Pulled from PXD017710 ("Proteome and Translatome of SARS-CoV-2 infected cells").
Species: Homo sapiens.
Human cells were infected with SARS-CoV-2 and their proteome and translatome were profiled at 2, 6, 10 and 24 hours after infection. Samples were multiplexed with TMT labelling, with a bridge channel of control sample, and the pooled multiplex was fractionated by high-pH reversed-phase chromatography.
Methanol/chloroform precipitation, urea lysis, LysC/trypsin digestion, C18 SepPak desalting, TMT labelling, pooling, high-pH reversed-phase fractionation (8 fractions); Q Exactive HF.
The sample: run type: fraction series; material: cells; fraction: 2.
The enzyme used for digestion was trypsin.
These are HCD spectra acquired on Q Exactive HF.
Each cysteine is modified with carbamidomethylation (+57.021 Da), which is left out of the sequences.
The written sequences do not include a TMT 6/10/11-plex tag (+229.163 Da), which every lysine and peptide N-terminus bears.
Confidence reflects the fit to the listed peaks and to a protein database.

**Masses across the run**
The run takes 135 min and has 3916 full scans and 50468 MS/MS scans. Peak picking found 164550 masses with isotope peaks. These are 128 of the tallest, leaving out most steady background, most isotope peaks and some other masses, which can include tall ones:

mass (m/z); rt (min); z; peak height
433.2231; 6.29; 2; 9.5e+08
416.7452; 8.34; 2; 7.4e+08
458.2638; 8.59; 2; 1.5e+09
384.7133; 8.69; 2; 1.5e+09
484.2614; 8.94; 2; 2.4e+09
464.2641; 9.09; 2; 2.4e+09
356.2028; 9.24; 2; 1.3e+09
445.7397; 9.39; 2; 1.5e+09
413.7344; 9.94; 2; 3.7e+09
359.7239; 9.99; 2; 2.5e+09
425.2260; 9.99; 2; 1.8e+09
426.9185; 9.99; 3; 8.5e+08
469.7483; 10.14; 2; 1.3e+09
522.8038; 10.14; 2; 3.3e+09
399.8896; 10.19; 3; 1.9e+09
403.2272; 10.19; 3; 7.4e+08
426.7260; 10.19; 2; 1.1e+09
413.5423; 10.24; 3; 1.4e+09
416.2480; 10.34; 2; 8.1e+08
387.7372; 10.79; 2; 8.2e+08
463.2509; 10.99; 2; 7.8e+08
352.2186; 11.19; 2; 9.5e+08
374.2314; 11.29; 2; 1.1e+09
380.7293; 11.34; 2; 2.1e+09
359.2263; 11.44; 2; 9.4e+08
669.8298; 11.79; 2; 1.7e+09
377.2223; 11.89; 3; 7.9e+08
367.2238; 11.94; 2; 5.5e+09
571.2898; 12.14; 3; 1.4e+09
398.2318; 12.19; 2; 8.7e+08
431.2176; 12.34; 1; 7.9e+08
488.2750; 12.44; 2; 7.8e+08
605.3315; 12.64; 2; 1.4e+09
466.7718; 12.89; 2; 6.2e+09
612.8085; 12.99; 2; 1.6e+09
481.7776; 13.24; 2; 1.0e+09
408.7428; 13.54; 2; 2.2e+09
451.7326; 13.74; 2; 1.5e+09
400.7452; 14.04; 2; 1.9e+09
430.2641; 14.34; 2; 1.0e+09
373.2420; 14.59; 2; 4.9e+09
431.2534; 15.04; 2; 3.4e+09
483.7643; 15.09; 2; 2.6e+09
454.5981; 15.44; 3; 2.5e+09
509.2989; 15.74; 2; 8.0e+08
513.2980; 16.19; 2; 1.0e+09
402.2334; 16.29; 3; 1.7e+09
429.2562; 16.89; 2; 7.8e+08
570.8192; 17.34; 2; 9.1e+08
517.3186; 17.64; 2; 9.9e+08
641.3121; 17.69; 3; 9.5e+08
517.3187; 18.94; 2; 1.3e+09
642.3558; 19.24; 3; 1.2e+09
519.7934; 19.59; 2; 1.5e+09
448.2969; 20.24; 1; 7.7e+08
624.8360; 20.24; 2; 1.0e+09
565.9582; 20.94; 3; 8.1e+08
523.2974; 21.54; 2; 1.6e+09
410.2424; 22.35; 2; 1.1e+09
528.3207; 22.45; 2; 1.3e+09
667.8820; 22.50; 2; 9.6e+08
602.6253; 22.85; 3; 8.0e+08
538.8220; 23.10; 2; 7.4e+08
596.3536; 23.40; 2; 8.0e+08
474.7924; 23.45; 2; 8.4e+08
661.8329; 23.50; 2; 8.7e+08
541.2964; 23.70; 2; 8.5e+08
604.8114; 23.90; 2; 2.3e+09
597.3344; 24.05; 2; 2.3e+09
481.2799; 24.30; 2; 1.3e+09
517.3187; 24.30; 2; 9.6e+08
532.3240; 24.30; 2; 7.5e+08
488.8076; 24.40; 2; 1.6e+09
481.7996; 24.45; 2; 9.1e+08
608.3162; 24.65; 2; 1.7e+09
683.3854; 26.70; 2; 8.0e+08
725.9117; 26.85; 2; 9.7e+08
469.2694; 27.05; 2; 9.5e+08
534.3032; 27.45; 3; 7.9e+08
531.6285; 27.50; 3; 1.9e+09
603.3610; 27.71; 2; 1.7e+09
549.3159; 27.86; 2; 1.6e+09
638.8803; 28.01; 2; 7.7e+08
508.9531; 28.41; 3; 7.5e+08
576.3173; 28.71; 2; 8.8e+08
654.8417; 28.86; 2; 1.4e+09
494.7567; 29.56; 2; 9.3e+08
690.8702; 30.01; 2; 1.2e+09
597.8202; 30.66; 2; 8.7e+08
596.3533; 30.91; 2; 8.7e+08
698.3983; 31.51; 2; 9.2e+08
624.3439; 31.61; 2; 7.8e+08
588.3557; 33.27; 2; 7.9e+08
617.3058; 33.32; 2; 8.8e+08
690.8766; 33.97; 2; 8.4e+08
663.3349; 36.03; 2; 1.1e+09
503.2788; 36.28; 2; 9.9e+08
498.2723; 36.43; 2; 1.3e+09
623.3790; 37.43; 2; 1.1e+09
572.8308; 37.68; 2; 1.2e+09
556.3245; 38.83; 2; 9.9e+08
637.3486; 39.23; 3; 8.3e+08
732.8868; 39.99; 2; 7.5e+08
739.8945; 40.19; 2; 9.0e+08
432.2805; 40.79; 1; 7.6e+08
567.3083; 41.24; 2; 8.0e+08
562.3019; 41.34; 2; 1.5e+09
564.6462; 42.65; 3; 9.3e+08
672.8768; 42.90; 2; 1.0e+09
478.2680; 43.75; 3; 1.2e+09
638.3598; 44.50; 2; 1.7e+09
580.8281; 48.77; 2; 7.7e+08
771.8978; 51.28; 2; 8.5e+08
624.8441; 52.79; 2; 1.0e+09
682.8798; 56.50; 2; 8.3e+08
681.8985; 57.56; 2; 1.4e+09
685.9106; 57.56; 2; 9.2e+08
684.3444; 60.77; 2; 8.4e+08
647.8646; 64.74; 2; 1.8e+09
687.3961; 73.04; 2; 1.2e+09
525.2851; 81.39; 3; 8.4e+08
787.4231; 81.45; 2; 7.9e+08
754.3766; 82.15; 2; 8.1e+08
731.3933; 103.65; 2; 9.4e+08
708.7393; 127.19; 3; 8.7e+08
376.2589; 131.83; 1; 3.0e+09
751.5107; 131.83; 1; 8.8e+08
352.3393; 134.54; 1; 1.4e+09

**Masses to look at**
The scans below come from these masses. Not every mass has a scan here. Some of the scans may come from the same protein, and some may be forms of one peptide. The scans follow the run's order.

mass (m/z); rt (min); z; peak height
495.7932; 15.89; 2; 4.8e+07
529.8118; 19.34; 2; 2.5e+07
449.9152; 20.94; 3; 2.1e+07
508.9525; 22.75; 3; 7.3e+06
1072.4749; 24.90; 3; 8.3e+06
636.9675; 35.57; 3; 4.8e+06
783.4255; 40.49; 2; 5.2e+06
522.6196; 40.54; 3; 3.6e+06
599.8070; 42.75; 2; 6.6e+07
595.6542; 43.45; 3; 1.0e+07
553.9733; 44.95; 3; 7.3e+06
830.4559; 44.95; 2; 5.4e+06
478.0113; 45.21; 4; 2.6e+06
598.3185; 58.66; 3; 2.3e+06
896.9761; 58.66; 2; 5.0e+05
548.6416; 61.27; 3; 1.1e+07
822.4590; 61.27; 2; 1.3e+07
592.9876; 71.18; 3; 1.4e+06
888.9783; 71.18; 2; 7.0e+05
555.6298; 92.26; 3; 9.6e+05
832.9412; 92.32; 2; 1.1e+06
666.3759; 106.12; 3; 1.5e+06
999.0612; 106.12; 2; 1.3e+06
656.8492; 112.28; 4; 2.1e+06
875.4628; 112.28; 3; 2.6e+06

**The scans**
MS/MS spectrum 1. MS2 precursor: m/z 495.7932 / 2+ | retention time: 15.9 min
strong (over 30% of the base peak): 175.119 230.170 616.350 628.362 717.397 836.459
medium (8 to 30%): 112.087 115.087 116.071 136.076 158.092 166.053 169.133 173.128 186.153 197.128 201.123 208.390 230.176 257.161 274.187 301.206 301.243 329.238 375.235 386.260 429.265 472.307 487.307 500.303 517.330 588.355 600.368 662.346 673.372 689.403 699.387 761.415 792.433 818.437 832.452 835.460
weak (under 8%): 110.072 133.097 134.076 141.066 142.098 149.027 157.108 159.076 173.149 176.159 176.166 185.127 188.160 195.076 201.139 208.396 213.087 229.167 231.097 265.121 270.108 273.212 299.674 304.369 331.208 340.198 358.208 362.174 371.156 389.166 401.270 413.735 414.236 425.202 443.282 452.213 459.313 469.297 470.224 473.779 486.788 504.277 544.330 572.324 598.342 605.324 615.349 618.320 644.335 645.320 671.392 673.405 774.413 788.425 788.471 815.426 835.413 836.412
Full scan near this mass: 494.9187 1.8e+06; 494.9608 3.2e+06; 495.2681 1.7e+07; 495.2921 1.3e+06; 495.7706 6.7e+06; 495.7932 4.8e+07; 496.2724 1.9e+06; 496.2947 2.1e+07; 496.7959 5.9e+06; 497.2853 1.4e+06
Peak annotations: y1+ +R at 175.12; y2+ +V at 274.19; y3+ +T at 375.24; y4+ +E at 504.28; y5+ +T at 605.32; y6+ +G at 662.35; b1+ +V at 329.24; b2+ +G at 386.26; b3+ +T at 487.31; b4+ +E at 616.35; b5+ +T at 717.40; y1-H2O+ at 157.11; y1-NH3+ at 158.09; y2-NH3+ at 257.16; y3-NH3+ at 358.21; y6-H2O+ at 644.34; y6-NH3+ at 645.32; b3-H2O+ at 469.30; b4-H2O+ at 598.34; b5-H2O+ at 699.39; a1+ at 301.24; a3+ at 459.31; a4+ at 588.36; a5+ at 689.40; prec-H2O++ at 486.79; internal GTET at 389.17; immonium R-NH3 at 112.09; cleaved tag at 230.17
Best match: VGTETVR
Conf.: confident
Protein: Phosphoribosylformylglycinamidine synthase (PFAS, O15067)

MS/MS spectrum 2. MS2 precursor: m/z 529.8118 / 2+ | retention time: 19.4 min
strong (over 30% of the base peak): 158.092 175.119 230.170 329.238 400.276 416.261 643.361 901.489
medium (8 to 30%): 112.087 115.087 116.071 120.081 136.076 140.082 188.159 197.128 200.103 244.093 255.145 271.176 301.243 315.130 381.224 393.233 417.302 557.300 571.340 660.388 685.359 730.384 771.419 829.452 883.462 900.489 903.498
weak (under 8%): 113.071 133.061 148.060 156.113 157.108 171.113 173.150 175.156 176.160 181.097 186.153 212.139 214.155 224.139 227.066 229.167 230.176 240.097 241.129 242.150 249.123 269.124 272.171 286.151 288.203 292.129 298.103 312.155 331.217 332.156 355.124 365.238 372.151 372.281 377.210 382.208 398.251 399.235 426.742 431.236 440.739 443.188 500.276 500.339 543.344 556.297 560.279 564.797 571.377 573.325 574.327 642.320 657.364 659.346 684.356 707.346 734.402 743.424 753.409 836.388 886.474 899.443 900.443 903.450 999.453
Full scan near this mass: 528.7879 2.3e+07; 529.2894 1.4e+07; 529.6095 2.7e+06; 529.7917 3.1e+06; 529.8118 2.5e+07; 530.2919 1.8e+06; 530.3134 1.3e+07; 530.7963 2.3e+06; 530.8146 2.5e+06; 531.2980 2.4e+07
Peak annotations: y1+ +R at 175.12; y2+ +L at 288.20; y3+ +Q at 416.26; y5+ +QD at 659.35; y6+ +A at 730.38; b1+ +V at 329.24; b2+ +A at 400.28; b4+ +QD at 643.36; b5+ +Q at 771.42; y1-H2O+ at 157.11; y1-NH3+ at 158.09; y2-NH3+ at 271.18; y3-H2O+ at 398.25; y3-NH3+ at 399.24; y5-NH3+ at 642.32; b5-H2O+ at 753.41; a1+ at 301.24; a2+ at 372.28; a3+ at 500.34; a5+ at 743.42; internal AQD at 315.13; internal QDQ at 372.15; internal AQDQ at 443.19; immonium R-NH3 at 112.09; cleaved tag at 230.17
Best match: VAQDQLR
Conf.: fairly confident
Protein: Mannosyl-oligosaccharide 1,2-alpha-mannosidase IA (MAN1A1, P33908)

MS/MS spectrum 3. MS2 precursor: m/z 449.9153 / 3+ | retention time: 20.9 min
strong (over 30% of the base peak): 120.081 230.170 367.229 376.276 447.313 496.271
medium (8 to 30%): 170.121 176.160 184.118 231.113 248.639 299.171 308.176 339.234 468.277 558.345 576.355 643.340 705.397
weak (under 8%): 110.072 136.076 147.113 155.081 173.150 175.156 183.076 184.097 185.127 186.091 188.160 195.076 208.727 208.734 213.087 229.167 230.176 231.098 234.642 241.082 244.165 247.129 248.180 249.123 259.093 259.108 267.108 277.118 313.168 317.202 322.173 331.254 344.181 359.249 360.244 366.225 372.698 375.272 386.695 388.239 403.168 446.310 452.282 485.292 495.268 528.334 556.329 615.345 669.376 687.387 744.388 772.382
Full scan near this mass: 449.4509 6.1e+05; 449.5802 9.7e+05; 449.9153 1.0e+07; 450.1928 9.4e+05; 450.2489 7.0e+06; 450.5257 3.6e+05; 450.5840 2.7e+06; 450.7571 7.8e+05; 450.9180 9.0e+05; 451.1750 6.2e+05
Peak annotations: y1+ +K at 376.28; y2+ +A at 447.31; y3+ +E at 576.36; y4+ +E at 705.40; b1+ +H at 367.23; b1++ at 184.12; b2+ +E at 496.27; b2++ at 248.64; b3+ +F at 643.34; b3++ at 322.17; b4+ +E at 772.38; b4++ at 386.70; y1-NH3+ at 359.25; y3-H2O+ at 558.35; y4-H2O+ at 687.39; b3-H2O++ at 313.17; a1+ at 339.23; a2+ at 468.28; a3+ at 615.35; a4+ at 744.39; internal EE-CO at 231.10; internal EE-H2O at 241.08; internal EF-CO at 249.12; internal EE at 259.09; internal EF-H2O at 259.11; internal EF at 277.12; immonium H at 110.07; immonium F at 120.08; cleaved tag at 230.17
Best match: HEFEEAK
Conf.: confident
Protein: Mannosyl-oligosaccharide 1,2-alpha-mannosidase IA (MAN1A1, P33908)

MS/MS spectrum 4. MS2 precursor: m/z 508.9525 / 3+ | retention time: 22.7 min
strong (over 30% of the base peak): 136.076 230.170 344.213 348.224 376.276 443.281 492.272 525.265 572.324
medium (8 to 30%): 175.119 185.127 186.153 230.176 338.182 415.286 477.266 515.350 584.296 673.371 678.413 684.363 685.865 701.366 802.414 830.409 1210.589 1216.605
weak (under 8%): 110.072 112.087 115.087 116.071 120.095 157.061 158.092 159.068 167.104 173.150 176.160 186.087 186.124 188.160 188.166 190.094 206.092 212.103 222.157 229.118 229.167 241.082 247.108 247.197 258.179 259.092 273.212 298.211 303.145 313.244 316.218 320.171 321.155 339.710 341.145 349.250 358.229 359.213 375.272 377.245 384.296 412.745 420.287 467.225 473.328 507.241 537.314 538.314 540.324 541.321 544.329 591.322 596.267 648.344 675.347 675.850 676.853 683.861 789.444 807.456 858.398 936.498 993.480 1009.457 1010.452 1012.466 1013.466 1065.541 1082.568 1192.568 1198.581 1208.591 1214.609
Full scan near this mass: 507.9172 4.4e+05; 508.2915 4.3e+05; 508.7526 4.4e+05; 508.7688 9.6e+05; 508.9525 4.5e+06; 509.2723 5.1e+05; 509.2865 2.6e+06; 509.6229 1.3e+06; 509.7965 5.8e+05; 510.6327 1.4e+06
Peak annotations: y1+ +K at 376.28; y3++ +YR at 348.22; y4++ +E at 412.75; y5++ +E at 477.27; y6+ +E at 1082.57; y7++ +V at 591.32; b1+ +N at 344.21; b2+ +V at 443.28; b3+ +E at 572.32; b4+ +E at 701.37; b5+ +E at 830.41; b6+ +Y at 993.48; y2-NH3+ at 515.35; y2-NH3++ at 258.18; y3-NH3+ at 678.41; y3-NH3++ at 339.71; y4-NH3+ at 807.46; y5-NH3+ at 936.50; y6-NH3+ at 1065.54; a1+ at 316.22; a2+ at 415.29; a3+ at 544.33; a4+ at 673.37; a5+ at 802.41; immonium R-NH3 at 112.09; immonium Y at 136.08; cleaved tag at 230.17
Best match: NVEEEYRK
Conf.: confident
Protein: Mediator of RNA polymerase II transcription subunit 23 (MED23, Q9ULK4)

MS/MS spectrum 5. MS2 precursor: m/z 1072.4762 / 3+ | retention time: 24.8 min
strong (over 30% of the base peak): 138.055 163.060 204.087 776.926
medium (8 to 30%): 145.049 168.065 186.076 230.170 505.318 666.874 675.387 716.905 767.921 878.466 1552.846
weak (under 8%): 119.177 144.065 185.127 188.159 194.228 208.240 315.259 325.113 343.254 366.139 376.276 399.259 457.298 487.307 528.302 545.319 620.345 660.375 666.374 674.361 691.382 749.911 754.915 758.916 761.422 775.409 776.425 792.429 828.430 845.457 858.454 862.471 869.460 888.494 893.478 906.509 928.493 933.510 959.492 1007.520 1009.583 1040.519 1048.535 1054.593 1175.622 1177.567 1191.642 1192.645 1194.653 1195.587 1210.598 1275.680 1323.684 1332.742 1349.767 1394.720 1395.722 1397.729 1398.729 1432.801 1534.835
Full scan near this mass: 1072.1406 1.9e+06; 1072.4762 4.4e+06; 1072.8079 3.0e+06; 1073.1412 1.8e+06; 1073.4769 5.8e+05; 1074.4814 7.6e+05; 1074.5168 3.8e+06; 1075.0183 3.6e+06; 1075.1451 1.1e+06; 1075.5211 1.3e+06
Peak annotations: y1+ +K at 376.28; y2+ +E at 505.32; y3+ +D at 620.35; y4+ +A at 691.38; y5+ +T at 792.43; y6+ +T at 893.48; y7+ +N at 1007.52; b1+ +I at 343.25; b2+ +N at 457.30; b6+ at 845.46; y2-H2O+ at 487.31; y4-NH3+ at 674.36; y5-NH3+ at 775.41; b6-NH3+ at 828.43; a1+ at 315.26; oxonium HexNAc fragment at 138.06; oxonium HexNAc fragment at 144.07; oxonium HexNAc-2H2O at 168.07; oxonium HexNAc-H2O at 186.08; oxonium HexNAc at 204.09; oxonium HexHexNAc at 366.14; Y0++ at 675.39; Y1++ at 776.93; Y2++ at 878.47; Y3++ at 959.49; Y4++ at 1040.52; Y0+ at 1349.77; Y1+ at 1552.85; cleaved tag at 230.17
Best match: IN[Glycan:HexNAc2Hex9]TTADEK as its M+1 isotope
Conf.: fairly confident
Protein: Disintegrin and metalloproteinase domain-containing protein 10 (ADAM10, O14672)

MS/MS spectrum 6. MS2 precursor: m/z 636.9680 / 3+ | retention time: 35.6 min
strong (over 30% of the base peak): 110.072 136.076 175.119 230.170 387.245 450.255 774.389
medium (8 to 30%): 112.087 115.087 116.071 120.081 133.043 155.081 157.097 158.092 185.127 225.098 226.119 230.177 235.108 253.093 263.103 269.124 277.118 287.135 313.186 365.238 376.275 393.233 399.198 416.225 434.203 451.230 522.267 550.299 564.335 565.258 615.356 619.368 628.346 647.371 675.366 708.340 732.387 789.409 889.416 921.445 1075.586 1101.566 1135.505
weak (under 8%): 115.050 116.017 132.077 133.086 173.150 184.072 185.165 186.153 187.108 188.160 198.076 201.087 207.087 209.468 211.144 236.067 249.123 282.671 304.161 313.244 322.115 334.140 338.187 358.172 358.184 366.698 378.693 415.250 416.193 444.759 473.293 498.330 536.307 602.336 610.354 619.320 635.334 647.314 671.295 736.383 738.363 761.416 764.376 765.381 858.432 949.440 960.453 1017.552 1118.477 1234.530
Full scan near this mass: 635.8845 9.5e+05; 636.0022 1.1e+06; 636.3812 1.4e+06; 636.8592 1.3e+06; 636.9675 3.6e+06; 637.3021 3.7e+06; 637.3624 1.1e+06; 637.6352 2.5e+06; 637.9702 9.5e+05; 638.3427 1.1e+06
Peak annotations: y1+ +R at 175.12; y2+ +E at 304.16; y3+ +F at 451.23; y3++ at 226.12; y4+ +V at 550.30; y6+ +HS at 774.39; y7+ +D at 889.42; y8+ +A at 960.45; y11+ +GGC at 1234.53; b1+ +Y at 393.23; b2+ +G at 450.26; b4+ +PQ at 675.37; b5+ +G at 732.39; b6+ +G at 789.41; b7+ +C at 949.44; b9+ +AD at 1135.51; y1-NH3+ at 158.09; y2-NH3+ at 287.14; y3-NH3+ at 434.20; y5-H2O+ at 619.32; y6-H2O++ at 378.69; b9-NH3+ at 1118.48; b11-H2O++ at 671.30; a1+ at 365.24; a4+ at 647.37; a6+ at 761.42; a7+ at 921.45; internal GG at 115.05; internal GP at 155.08; internal SV at 187.11; internal HS-H2O at 207.09; internal HS at 225.10; internal FE-CO at 249.12; internal DH at 253.09; internal FE at 277.12; immonium H at 110.07; immonium R-NH3 at 112.09; immonium F at 120.08; immonium C(cam) at 133.04; immonium Y at 136.08; cleaved tag at 230.17
Best match: YGPQGGCADHSVFER
Conf.: confident
Protein: Disintegrin and metalloproteinase domain-containing protein 10 (ADAM10, O14672)

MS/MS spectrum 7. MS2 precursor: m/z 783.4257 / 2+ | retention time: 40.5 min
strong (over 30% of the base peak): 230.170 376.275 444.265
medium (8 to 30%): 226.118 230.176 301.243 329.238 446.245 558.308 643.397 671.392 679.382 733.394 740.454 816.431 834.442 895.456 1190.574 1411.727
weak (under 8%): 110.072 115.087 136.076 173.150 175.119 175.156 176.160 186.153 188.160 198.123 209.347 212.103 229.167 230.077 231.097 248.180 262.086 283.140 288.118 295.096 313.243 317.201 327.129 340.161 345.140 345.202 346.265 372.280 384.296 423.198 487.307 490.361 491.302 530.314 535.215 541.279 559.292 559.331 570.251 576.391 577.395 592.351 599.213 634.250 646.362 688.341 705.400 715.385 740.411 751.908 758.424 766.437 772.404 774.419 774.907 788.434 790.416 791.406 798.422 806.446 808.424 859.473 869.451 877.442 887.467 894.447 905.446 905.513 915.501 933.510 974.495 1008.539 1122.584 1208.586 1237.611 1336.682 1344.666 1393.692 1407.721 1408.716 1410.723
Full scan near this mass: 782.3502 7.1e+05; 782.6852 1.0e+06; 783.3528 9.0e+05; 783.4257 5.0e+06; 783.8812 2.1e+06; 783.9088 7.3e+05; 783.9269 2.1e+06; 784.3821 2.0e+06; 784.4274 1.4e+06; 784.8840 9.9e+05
Peak annotations: y1+ +K at 376.28; y2+ +D at 491.30; y3+ +T at 592.35; y4+ +S at 679.38; y5+ +E at 808.42; y6+ +S at 895.46; y7+ +I at 1008.54; y8+ +N at 1122.58; y9+ +D at 1237.61; b1+ +V at 329.24; b2+ +D at 444.27; b3+ +N at 558.31; b4+ +I at 671.39; b5+ +S at 758.42; b6+ +E at 887.47; b7+ +S at 974.50; b9+ +TD at 1190.57; y5-H2O+ at 790.42; y6-H2O+ at 877.44; b3-NH3+ at 541.28; b5-H2O+ at 740.41; b6-H2O+ at 869.45; a1+ at 301.24; a3+ at 530.31; a4+ at 643.40; a6+ at 859.47; prec-H2O++ at 774.42; prec-NH3++ at 774.91; cleaved tag at 230.17
Best match: VDNISESTDK
Conf.: confident
Protein: PHD finger protein 3 (PHF3, Q92576)

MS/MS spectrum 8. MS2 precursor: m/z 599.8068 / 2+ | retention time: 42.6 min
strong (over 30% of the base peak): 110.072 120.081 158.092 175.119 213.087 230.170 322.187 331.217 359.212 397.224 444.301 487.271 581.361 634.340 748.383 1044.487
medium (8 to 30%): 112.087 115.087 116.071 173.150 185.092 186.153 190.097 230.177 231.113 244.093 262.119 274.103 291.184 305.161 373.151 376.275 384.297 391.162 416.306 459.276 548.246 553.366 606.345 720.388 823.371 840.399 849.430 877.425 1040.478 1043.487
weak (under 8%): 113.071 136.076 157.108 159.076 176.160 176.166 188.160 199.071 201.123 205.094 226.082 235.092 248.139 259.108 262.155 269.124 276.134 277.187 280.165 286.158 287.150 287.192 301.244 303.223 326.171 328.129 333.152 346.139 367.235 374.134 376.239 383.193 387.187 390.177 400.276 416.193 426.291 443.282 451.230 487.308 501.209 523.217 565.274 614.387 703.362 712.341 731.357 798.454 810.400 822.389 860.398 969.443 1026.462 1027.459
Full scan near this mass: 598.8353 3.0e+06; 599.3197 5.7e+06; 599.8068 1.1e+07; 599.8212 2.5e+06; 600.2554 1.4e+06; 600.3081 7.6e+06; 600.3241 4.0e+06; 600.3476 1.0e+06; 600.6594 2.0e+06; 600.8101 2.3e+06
Peak annotations: y1+ +R at 175.12; y2+ +F at 322.19; y3+ +E at 451.23; y4+ +N at 565.27; y5+ +F at 712.34; y6+ +Q at 840.40; b1+ +E at 359.21; b2+ +Q at 487.27; b3+ +F at 634.34; b4+ +N at 748.38; b5+ +E at 877.43; y1-H2O+ at 157.11; y1-NH3+ at 158.09; y2-NH3+ at 305.16; y4-NH3+ at 548.25; y6-H2O+ at 822.39; y6-NH3+ at 823.37; b4-NH3+ at 731.36; b5-NH3+ at 860.40; a1+ at 331.22; a2+ at 459.28; a3+ at 606.35; a4+ at 720.39; a5+ at 849.43; internal NE-H2O at 226.08; internal NE at 244.09; internal QF-CO at 248.14; internal FN at 262.12; internal QF at 276.13; internal FNE-H2O at 373.15; internal QFN at 390.18; internal FNE at 391.16; immonium R-NH3 at 112.09; immonium F at 120.08; cleaved tag at 230.17
Best match: EQFNEFR
Conf.: confident
Protein: Reticulocalbin-1 (RCN1, Q15293)

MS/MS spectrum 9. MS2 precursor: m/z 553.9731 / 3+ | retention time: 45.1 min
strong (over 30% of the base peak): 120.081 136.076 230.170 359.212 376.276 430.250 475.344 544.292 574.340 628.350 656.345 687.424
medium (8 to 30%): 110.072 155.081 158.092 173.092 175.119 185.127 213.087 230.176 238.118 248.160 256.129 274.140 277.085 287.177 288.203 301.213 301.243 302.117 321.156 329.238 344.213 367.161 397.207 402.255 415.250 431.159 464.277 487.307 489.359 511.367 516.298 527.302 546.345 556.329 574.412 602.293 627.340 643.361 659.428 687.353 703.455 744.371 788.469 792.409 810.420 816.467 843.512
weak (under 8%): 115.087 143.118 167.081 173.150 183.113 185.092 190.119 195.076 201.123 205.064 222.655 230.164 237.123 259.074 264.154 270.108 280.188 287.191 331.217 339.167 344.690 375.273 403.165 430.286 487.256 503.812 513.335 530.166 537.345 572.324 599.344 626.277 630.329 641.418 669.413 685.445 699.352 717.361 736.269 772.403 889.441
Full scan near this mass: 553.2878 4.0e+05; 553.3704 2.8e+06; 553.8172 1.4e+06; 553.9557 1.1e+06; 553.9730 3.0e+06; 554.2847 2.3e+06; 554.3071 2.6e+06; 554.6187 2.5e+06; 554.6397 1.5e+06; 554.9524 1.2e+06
Peak annotations: y1+ +K at 376.28; y2+ +V at 475.34; y3+ +V at 574.41; y4+ +E at 703.46; b1+ +E at 359.21; b2+ +A at 430.25; b3+ +P at 527.30; b4+ +E at 656.35; b6+ +PG at 810.42; y4-H2O+ at 685.45; y6-CH4SO+ at 843.51; b6-H2O+ at 792.41; a1+ at 331.22; a2+ at 402.26; a4+ at 628.35; internal PGM[Oxidation] at 302.12; internal EPGM[Oxidation] at 431.16; cleaved tag at 230.17
Best match: EAPEPGM[Oxidation]EVVK
Conf.: confident
Protein: Phosphoribosylformylglycinamidine synthase (PFAS, O15067)
Probably mixed in: GQEVETSVTYYR (3+, m/z 554.28): y1+ at 175.12; b2+ at 415.25; b3+ at 544.29; y4+ at 602.29; b4+ at 643.36; b5+ at 772.40; y7+ at 889.44

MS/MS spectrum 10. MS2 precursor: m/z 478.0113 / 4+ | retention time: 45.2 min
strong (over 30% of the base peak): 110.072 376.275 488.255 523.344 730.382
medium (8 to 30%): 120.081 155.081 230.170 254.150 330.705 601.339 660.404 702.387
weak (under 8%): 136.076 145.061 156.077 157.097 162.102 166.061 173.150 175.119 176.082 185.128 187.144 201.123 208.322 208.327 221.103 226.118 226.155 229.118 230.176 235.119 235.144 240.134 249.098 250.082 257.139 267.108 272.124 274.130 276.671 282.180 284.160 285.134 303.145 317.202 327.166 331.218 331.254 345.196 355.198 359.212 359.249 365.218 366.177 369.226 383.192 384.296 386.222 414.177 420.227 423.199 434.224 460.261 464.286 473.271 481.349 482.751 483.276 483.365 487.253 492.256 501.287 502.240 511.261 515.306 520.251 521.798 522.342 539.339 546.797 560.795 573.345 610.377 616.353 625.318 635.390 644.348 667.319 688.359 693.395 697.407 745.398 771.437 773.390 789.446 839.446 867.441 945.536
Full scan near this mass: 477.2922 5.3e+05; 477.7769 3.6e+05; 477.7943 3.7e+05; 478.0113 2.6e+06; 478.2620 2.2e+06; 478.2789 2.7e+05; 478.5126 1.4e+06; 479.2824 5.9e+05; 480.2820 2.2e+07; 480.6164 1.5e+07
Peak annotations: y1+ +K at 376.28; y2+ +F at 523.34; y3+ +H at 660.40; y3++ at 330.71; y4+ +E at 789.45; y6+ +GV at 945.54; y6++ at 473.27; y7++ +P at 521.80; b1+ +E at 359.21; b2+ +E at 488.26; b3+ +L at 601.34; b4+ +E at 730.38; b5+ +H at 867.44; b5++ at 434.22; b6++ +P at 482.75; b7++ +G at 511.26; b8++ +V at 560.80; b9++ +E at 625.32; y1-NH3+ at 359.25; y4-H2O+ at 771.44; y4-H2O++ at 386.22; y10-H2O++ at 702.39; a1+ at 331.22; a2+ at 460.26; a3+ at 573.35; a5+ at 839.45; internal PG at 155.08; internal GV at 157.10; internal VE-CO at 201.12; internal VE at 229.12; internal HP at 235.12; internal EH-H2O at 249.10; internal PGV at 254.15; internal HF-CO at 257.14; internal EH at 267.11; internal HF at 285.13; internal VEH at 366.18; internal PGVE at 383.19; internal EHF at 414.18; internal GVEH at 423.20; internal PGVEH at 520.25; internal PGVEHF at 667.32; immonium H at 110.07; immonium F at 120.08; cleaved tag at 230.17
Best match: EELEHPGVEHFK
Conf.: confident
Protein: PHD finger protein 3 (PHF3, Q92576)

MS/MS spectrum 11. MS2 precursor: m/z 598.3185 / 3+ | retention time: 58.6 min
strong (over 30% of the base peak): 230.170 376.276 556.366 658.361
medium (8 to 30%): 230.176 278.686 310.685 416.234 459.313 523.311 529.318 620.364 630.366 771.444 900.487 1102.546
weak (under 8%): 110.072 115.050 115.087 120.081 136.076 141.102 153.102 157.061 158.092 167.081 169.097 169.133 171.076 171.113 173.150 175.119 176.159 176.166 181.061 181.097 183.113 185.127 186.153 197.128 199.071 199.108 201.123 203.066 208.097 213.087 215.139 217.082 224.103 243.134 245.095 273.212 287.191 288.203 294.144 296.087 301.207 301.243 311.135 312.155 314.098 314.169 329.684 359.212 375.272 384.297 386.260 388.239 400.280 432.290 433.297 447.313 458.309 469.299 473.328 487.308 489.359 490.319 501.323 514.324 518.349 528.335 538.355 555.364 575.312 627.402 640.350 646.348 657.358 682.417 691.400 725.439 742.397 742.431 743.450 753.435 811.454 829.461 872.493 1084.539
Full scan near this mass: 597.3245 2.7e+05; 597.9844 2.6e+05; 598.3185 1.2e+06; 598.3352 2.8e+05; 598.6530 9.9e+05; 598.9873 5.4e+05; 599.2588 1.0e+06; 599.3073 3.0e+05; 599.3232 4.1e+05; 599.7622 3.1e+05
Peak annotations: y1+ +K at 376.28; y2+ +M[Oxidation] at 523.31; y3+ +P at 620.36; y3++ at 310.69; y4+ +A at 691.40; b1+ +G at 287.19; b2+ +E at 416.23; b3+ +I at 529.32; b4+ +E at 658.36; b5+ +I at 771.44; b6+ +E at 900.49; b8+ +SD at 1102.55; y2-CH4SO+ at 459.31; y3-CH4SO+ at 556.37; y3-CH4SO++ at 278.69; y4-CH4SO+ at 627.40; y5-CH4SO+ at 742.43; y6-CH4SO+ at 829.46; b4-H2O+ at 640.35; b5-H2O+ at 753.44; b8-H2O+ at 1084.54; a2+ at 388.24; a3+ at 501.32; a4+ at 630.37; a5+ at 743.45; a6+ at 872.49; internal AP-CO at 141.10; internal AP at 169.10; internal ES-H2O at 199.07; internal SD at 203.07; internal EI-CO at 215.14; internal ES at 217.08; internal EI at 243.13; internal PM[Oxidation] at 245.10; cleaved tag at 230.17
Best match: GEIEIESDAPM[Oxidation]K
Conf.: confident
Protein: PHD finger protein 3 (PHF3, Q92576)

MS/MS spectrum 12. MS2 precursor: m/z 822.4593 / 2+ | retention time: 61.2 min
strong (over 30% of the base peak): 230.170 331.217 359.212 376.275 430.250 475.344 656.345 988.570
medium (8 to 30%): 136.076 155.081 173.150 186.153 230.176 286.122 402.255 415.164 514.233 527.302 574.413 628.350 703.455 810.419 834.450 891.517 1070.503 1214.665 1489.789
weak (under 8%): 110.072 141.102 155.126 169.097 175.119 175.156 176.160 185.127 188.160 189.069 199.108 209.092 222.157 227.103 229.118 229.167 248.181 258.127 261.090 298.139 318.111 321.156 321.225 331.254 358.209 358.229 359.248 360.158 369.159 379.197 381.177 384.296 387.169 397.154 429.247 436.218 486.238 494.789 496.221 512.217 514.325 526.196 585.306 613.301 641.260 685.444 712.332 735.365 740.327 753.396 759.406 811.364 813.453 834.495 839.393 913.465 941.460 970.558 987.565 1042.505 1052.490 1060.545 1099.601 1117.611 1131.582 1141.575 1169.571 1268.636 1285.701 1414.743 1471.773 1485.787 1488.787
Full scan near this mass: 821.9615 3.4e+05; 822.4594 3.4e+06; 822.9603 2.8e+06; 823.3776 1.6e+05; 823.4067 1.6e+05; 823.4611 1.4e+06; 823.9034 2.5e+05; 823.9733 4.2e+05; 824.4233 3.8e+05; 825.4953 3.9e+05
Compared with scan 9, this peptide measures about 15.99 Da lighter. The peaks in common include that scan's b2+, b3+, b4+, b6+, y1+, y2+, y3+ and y4+.
Peak annotations: y1+ +K at 376.28; y2+ +V at 475.34; y3+ +V at 574.41; y4+ +E at 703.46; y5+ +M at 834.50; y6+ +G at 891.52; y7+ +P at 988.57; y7++ at 494.79; y8+ +E at 1117.61; y9+ +P at 1214.67; y10+ +A at 1285.70; b1+ +E at 359.21; b2+ +A at 430.25; b3+ +P at 527.30; b4+ +E at 656.35; b5+ +P at 753.40; b6+ +G at 810.42; b7+ +M at 941.46; b8+ +E at 1070.50; b9+ +V at 1169.57; b10+ +V at 1268.64; y1-NH3+ at 359.25; y4-H2O+ at 685.44; y7-H2O+ at 970.56; y8-H2O+ at 1099.60; b8-H2O+ at 1052.49; a1+ at 331.22; a2+ at 402.26; a4+ at 628.35; a7+ at 913.47; a8+ at 1042.51; a9+ at 1141.58; prec-H2O++ at 813.45; internal AP-CO at 141.10; internal PG at 155.08; internal AP at 169.10; internal GM at 189.07; internal PE-CO at 199.11; internal PE-H2O at 209.09; internal PE at 227.10; internal EV at 229.12; internal ME at 261.09; internal PGM at 286.12; internal APE at 298.14; internal GME at 318.11; internal MEV at 360.16; internal PEPG at 381.18; internal EPGM at 415.16; internal PEPGM at 512.22; internal PGMEV at 514.23; internal PGMEVV at 613.30; internal PEPGME at 641.26; cleaved tag at 230.17
Best match: EAPEPGMEVVK
Conf.: confident
Protein: Phosphoribosylformylglycinamidine synthase (PFAS, O15067)

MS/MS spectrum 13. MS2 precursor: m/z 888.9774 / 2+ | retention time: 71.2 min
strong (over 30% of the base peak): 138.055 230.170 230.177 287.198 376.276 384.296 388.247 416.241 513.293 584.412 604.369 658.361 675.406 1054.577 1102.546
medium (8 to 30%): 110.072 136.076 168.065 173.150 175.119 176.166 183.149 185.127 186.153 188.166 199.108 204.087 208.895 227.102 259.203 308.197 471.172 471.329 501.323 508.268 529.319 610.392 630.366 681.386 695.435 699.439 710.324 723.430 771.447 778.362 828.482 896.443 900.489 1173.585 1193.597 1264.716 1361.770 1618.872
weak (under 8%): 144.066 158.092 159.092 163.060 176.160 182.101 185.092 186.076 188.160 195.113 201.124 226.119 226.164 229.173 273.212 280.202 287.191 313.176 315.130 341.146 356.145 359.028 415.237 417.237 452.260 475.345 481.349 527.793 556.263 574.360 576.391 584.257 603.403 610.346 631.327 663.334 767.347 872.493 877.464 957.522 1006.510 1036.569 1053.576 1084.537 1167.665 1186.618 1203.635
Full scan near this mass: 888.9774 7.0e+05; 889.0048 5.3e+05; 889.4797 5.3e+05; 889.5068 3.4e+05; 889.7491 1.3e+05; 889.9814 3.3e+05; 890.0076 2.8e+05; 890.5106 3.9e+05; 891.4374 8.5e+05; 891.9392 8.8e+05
Relative to scan 11, the neutral mass is about 15.99 Da lighter. Recurring here: scan 11's b1+, b3+, b4+, b5+, b6+, b8+ and y1+. Shifted by that mass: that scan's y3+ to 604.37, y4+ to 675.41.
Peak annotations: y1+ +K at 376.28; y3+ +PM at 604.37; y4+ +A at 675.41; y6+ +SD at 877.46; y7+ +E at 1006.51; b1+ +G at 287.19; b3+ +EI at 529.32; b4+ +E at 658.36; b5+ +I at 771.45; b6+ +E at 900.49; b8+ +SD at 1102.55; b9+ +A at 1173.59; b8-H2O+ at 1084.54; a3+ at 501.32; a4+ at 630.37; a6+ at 872.49; cleaved tag at 230.17
Best match: GEIEIESDAPMK
Conf.: confident
Protein: PHD finger protein 3 (PHF3, Q92576)

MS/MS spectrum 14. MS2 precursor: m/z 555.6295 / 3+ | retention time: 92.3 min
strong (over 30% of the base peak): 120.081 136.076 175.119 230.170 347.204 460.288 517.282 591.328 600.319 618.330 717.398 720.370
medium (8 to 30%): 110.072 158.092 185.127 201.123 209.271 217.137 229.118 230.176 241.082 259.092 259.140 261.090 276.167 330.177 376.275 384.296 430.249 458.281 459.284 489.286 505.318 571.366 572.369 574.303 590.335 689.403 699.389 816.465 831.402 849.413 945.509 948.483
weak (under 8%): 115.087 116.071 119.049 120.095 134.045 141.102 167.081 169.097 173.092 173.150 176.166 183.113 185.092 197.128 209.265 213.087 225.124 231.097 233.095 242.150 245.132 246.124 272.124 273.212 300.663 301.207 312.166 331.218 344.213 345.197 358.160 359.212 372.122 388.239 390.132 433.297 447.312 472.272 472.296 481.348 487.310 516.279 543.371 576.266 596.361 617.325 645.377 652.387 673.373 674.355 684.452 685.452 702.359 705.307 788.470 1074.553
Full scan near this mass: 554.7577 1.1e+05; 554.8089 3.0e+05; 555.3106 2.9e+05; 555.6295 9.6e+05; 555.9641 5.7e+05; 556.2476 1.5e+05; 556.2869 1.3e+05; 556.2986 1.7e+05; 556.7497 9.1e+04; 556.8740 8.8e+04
Peak annotations: y1+ +R at 175.12; y2+ +T at 276.17; y3+ +A at 347.20; y4+ +I at 460.29; y5+ +M at 591.33; y6+ +E at 720.37; y7+ +E at 849.41; y8+ +V at 948.48; b1+ +T at 331.22; b2+ +G at 388.24; b3+ +E at 517.28; b4+ +T at 618.33; b5+ +V at 717.40; b6+ +V at 816.47; b7+ +E at 945.51; b8+ +E at 1074.55; y1-NH3+ at 158.09; y2-NH3+ at 259.14; y3-NH3+ at 330.18; y5-NH3+ at 574.30; y6-H2O+ at 702.36; y7-H2O+ at 831.40; b4-H2O+ at 600.32; b5-H2O+ at 699.39; a3+ at 489.29; a4+ at 590.34; a5+ at 689.40; a6+ at 788.47; internal AT at 173.09; internal TV-H2O at 183.11; internal IA at 185.13; internal TV at 201.12; internal ET-H2O at 213.09; internal MI-CO at 217.14; internal VE at 229.12; internal ET at 231.10; internal EM-CO at 233.10; internal EE-H2O at 241.08; internal MI at 245.13; internal EE at 259.09; internal EM at 261.09; internal VEE at 358.16; internal EEM-H2O at 372.12; internal EEM at 390.13; cleaved tag at 230.17
Best match: TGETVVEEMIATR
Conf.: confident
Protein: PHD finger protein 3 (PHF3, Q92576)

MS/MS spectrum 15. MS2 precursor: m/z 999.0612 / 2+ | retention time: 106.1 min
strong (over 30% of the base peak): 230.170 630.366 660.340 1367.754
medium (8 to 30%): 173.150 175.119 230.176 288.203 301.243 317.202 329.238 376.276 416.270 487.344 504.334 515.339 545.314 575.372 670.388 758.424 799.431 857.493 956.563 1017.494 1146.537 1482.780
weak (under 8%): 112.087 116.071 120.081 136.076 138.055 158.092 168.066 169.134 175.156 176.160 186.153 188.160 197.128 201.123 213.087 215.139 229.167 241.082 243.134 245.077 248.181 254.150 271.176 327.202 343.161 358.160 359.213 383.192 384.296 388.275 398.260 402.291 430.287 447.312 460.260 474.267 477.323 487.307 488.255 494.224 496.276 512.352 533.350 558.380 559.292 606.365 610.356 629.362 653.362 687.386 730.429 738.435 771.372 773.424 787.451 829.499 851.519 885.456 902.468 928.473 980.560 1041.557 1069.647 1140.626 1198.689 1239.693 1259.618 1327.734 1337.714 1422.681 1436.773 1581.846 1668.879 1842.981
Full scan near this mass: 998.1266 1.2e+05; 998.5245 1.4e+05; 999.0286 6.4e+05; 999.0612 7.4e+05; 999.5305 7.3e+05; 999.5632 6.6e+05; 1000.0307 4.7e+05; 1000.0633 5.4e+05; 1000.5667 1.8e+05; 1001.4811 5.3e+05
Peak annotations: y1+ +R at 175.12; y2+ +L at 288.20; y4+ +GE at 474.27; y6+ +PV at 670.39; y7+ +E at 799.43; y8+ +E at 928.47; y9+ +L at 1041.56; y10+ +V at 1140.63; y11+ +V at 1239.69; y13+ +GA at 1367.75; y14+ +N[Deamidated] at 1482.78; y15+ +V at 1581.85; y16+ +S at 1668.88; b1+ +V at 329.24; b2+ +S at 416.27; b3+ +V at 515.34; b4+ +N[Deamidated] at 630.37; b5+ +G at 687.39; b6+ +A at 758.42; b7+ +V at 857.49; b8+ +V at 956.56; b9+ +L at 1069.65; b10+ +E at 1198.69; b11+ +E at 1327.73; y1-NH3+ at 158.09; y2-NH3+ at 271.18; y6-NH3+ at 653.36; b2-H2O+ at 398.26; a1+ at 301.24; a2+ at 388.28; a3+ at 487.34; a6+ at 730.43; a7+ at 829.50; internal PV-CO at 169.13; internal PV at 197.13; internal LE-CO at 215.14; internal LE at 243.13; internal PVG at 254.15; internal GAVV at 327.20; internal VN[Deamidated]GA at 343.16; internal EPVG at 383.19; internal PVGEL at 496.28; immonium R-NH3 at 112.09; cleaved tag at 230.17
Best match: VSVN[Deamidated]GAVVLEEPVGELR
Conf.: confident
Protein: Phosphoribosylformylglycinamidine synthase (PFAS, O15067)

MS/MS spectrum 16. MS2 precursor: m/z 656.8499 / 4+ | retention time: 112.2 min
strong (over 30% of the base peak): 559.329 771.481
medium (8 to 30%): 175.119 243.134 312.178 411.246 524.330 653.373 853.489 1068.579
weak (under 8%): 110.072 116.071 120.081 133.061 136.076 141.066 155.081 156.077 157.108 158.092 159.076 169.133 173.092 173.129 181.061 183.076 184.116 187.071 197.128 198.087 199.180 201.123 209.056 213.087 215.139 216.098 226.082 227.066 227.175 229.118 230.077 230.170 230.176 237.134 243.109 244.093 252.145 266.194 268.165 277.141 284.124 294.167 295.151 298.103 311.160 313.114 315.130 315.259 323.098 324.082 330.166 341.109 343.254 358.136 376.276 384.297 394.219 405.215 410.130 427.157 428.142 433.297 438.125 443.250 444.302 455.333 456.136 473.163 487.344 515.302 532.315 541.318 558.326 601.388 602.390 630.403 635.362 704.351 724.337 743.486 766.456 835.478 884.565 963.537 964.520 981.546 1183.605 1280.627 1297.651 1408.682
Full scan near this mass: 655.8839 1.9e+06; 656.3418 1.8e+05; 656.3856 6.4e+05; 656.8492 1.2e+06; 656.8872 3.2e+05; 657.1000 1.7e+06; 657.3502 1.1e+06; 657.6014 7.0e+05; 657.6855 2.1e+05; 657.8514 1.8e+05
Peak annotations: y1+ +R at 175.12; y2+ +H at 312.18; y3+ +V at 411.25; y4+ +L at 524.33; y5+ +E at 653.37; y6+ +L at 766.46; y7+ +S at 853.49; y8+ +Q at 981.55; y9+ +S at 1068.58; y10+ +D at 1183.61; y11+ +N at 1297.65; b1+ +L at 343.25; b2+ +T at 444.30; b3+ +D at 559.33; b5+ +VI at 771.48; b6+ +L at 884.57; y1-H2O+ at 157.11; y1-NH3+ at 158.09; y2-H2O+ at 294.17; y2-NH3+ at 295.15; y3-NH3+ at 394.22; y5-H2O+ at 635.36; y7-H2O+ at 835.48; y8-H2O+ at 963.54; y8-NH3+ at 964.52; y11-NH3+ at 1280.63; y12-NH3+ at 1408.68; y12-H2O++ at 704.35; b3-H2O+ at 541.32; a1+ at 315.26; a5+ at 743.49; internal AD-CO at 159.08; internal SL-CO at 173.13; internal AD at 187.07; internal SQ-H2O at 198.09; internal IL-CO at 199.18; internal SL at 201.12; internal LE-CO at 215.14; internal SQ at 216.10; internal IL at 227.18; internal ND at 230.08; internal VH at 237.13; internal QN at 243.11; internal LE at 243.13; internal DQ at 244.09; internal ADQ at 315.13; internal SLE at 330.17; internal DQN at 358.14; internal SLEL at 443.25; internal DQND at 473.16; immonium H at 110.07; cleaved tag at 230.17
Best match: LTDVILEADQNDSQSLELVHR
Conf.: confident
Protein: Inositol-tetrakisphosphate 1-kinase (ITPK1, Q13572)

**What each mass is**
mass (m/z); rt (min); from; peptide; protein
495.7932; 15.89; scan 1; VGTETVR; PFAS
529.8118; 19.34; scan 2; VAQDQLR; MAN1A1
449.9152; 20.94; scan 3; HEFEEAK; MAN1A1
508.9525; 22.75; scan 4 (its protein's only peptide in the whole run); NVEEEYRK; MED23 (rests on one peptide)
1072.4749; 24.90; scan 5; IN[Glycan:HexNAc2Hex9]TTADEK as its M+1 isotope; ADAM10
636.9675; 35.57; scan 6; YGPQGGCADHSVFER; ADAM10
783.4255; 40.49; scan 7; VDNISESTDK; PHF3
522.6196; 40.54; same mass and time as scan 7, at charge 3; VDNISESTDK; PHF3
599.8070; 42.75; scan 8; EQFNEFR; RCN1
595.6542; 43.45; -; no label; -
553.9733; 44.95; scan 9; EAPEPGM[Oxidation]EVVK; PFAS
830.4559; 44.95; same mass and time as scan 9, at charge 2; EAPEPGM[Oxidation]EVVK; PFAS
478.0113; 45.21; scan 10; EELEHPGVEHFK; PHF3
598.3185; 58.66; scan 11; GEIEIESDAPM[Oxidation]K; PHF3
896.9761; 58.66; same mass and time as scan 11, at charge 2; GEIEIESDAPM[Oxidation]K; PHF3
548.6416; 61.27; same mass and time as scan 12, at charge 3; EAPEPGMEVVK; PFAS
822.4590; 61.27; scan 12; EAPEPGMEVVK; PFAS
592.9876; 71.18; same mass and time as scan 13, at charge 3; GEIEIESDAPMK; PHF3
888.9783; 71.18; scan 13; GEIEIESDAPMK; PHF3
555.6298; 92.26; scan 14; TGETVVEEMIATR; PHF3
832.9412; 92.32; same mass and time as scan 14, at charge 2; TGETVVEEMIATR; PHF3
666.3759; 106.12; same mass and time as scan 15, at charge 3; VSVN[Deamidated]GAVVLEEPVGELR; PFAS
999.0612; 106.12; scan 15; VSVN[Deamidated]GAVVLEEPVGELR; PFAS
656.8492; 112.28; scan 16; LTDVILEADQNDSQSLELVHR; ITPK1
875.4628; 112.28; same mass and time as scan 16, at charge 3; LTDVILEADQNDSQSLELVHR; ITPK1

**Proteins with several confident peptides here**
- Scans 1, 9, 12 and 15: 3 peptides of Phosphoribosylformylglycinamidine synthase (PFAS, O15067). These scans cover residues 441-451, 812-818 and 992-1008 of its 1338 residues.
- Scans 2 and 3: 2 peptides of Mannosyl-oligosaccharide 1,2-alpha-mannosidase IA (MAN1A1, P33908). These scans cover residues 157-163 and 255-261 of its 653 residues.
- Scans 5 and 6: 2 peptides of Disintegrin and metalloproteinase domain-containing protein 10 (ADAM10, O14672). These scans cover residues 167-181 and 277-284 of its 748 residues.
- Scans 7, 10, 11, 13 and 14: 4 peptides of PHD finger protein 3 (PHF3, Q92576). These scans cover residues 304-316, 645-656, 1057-1068 and 1527-1536 of its 2039 residues.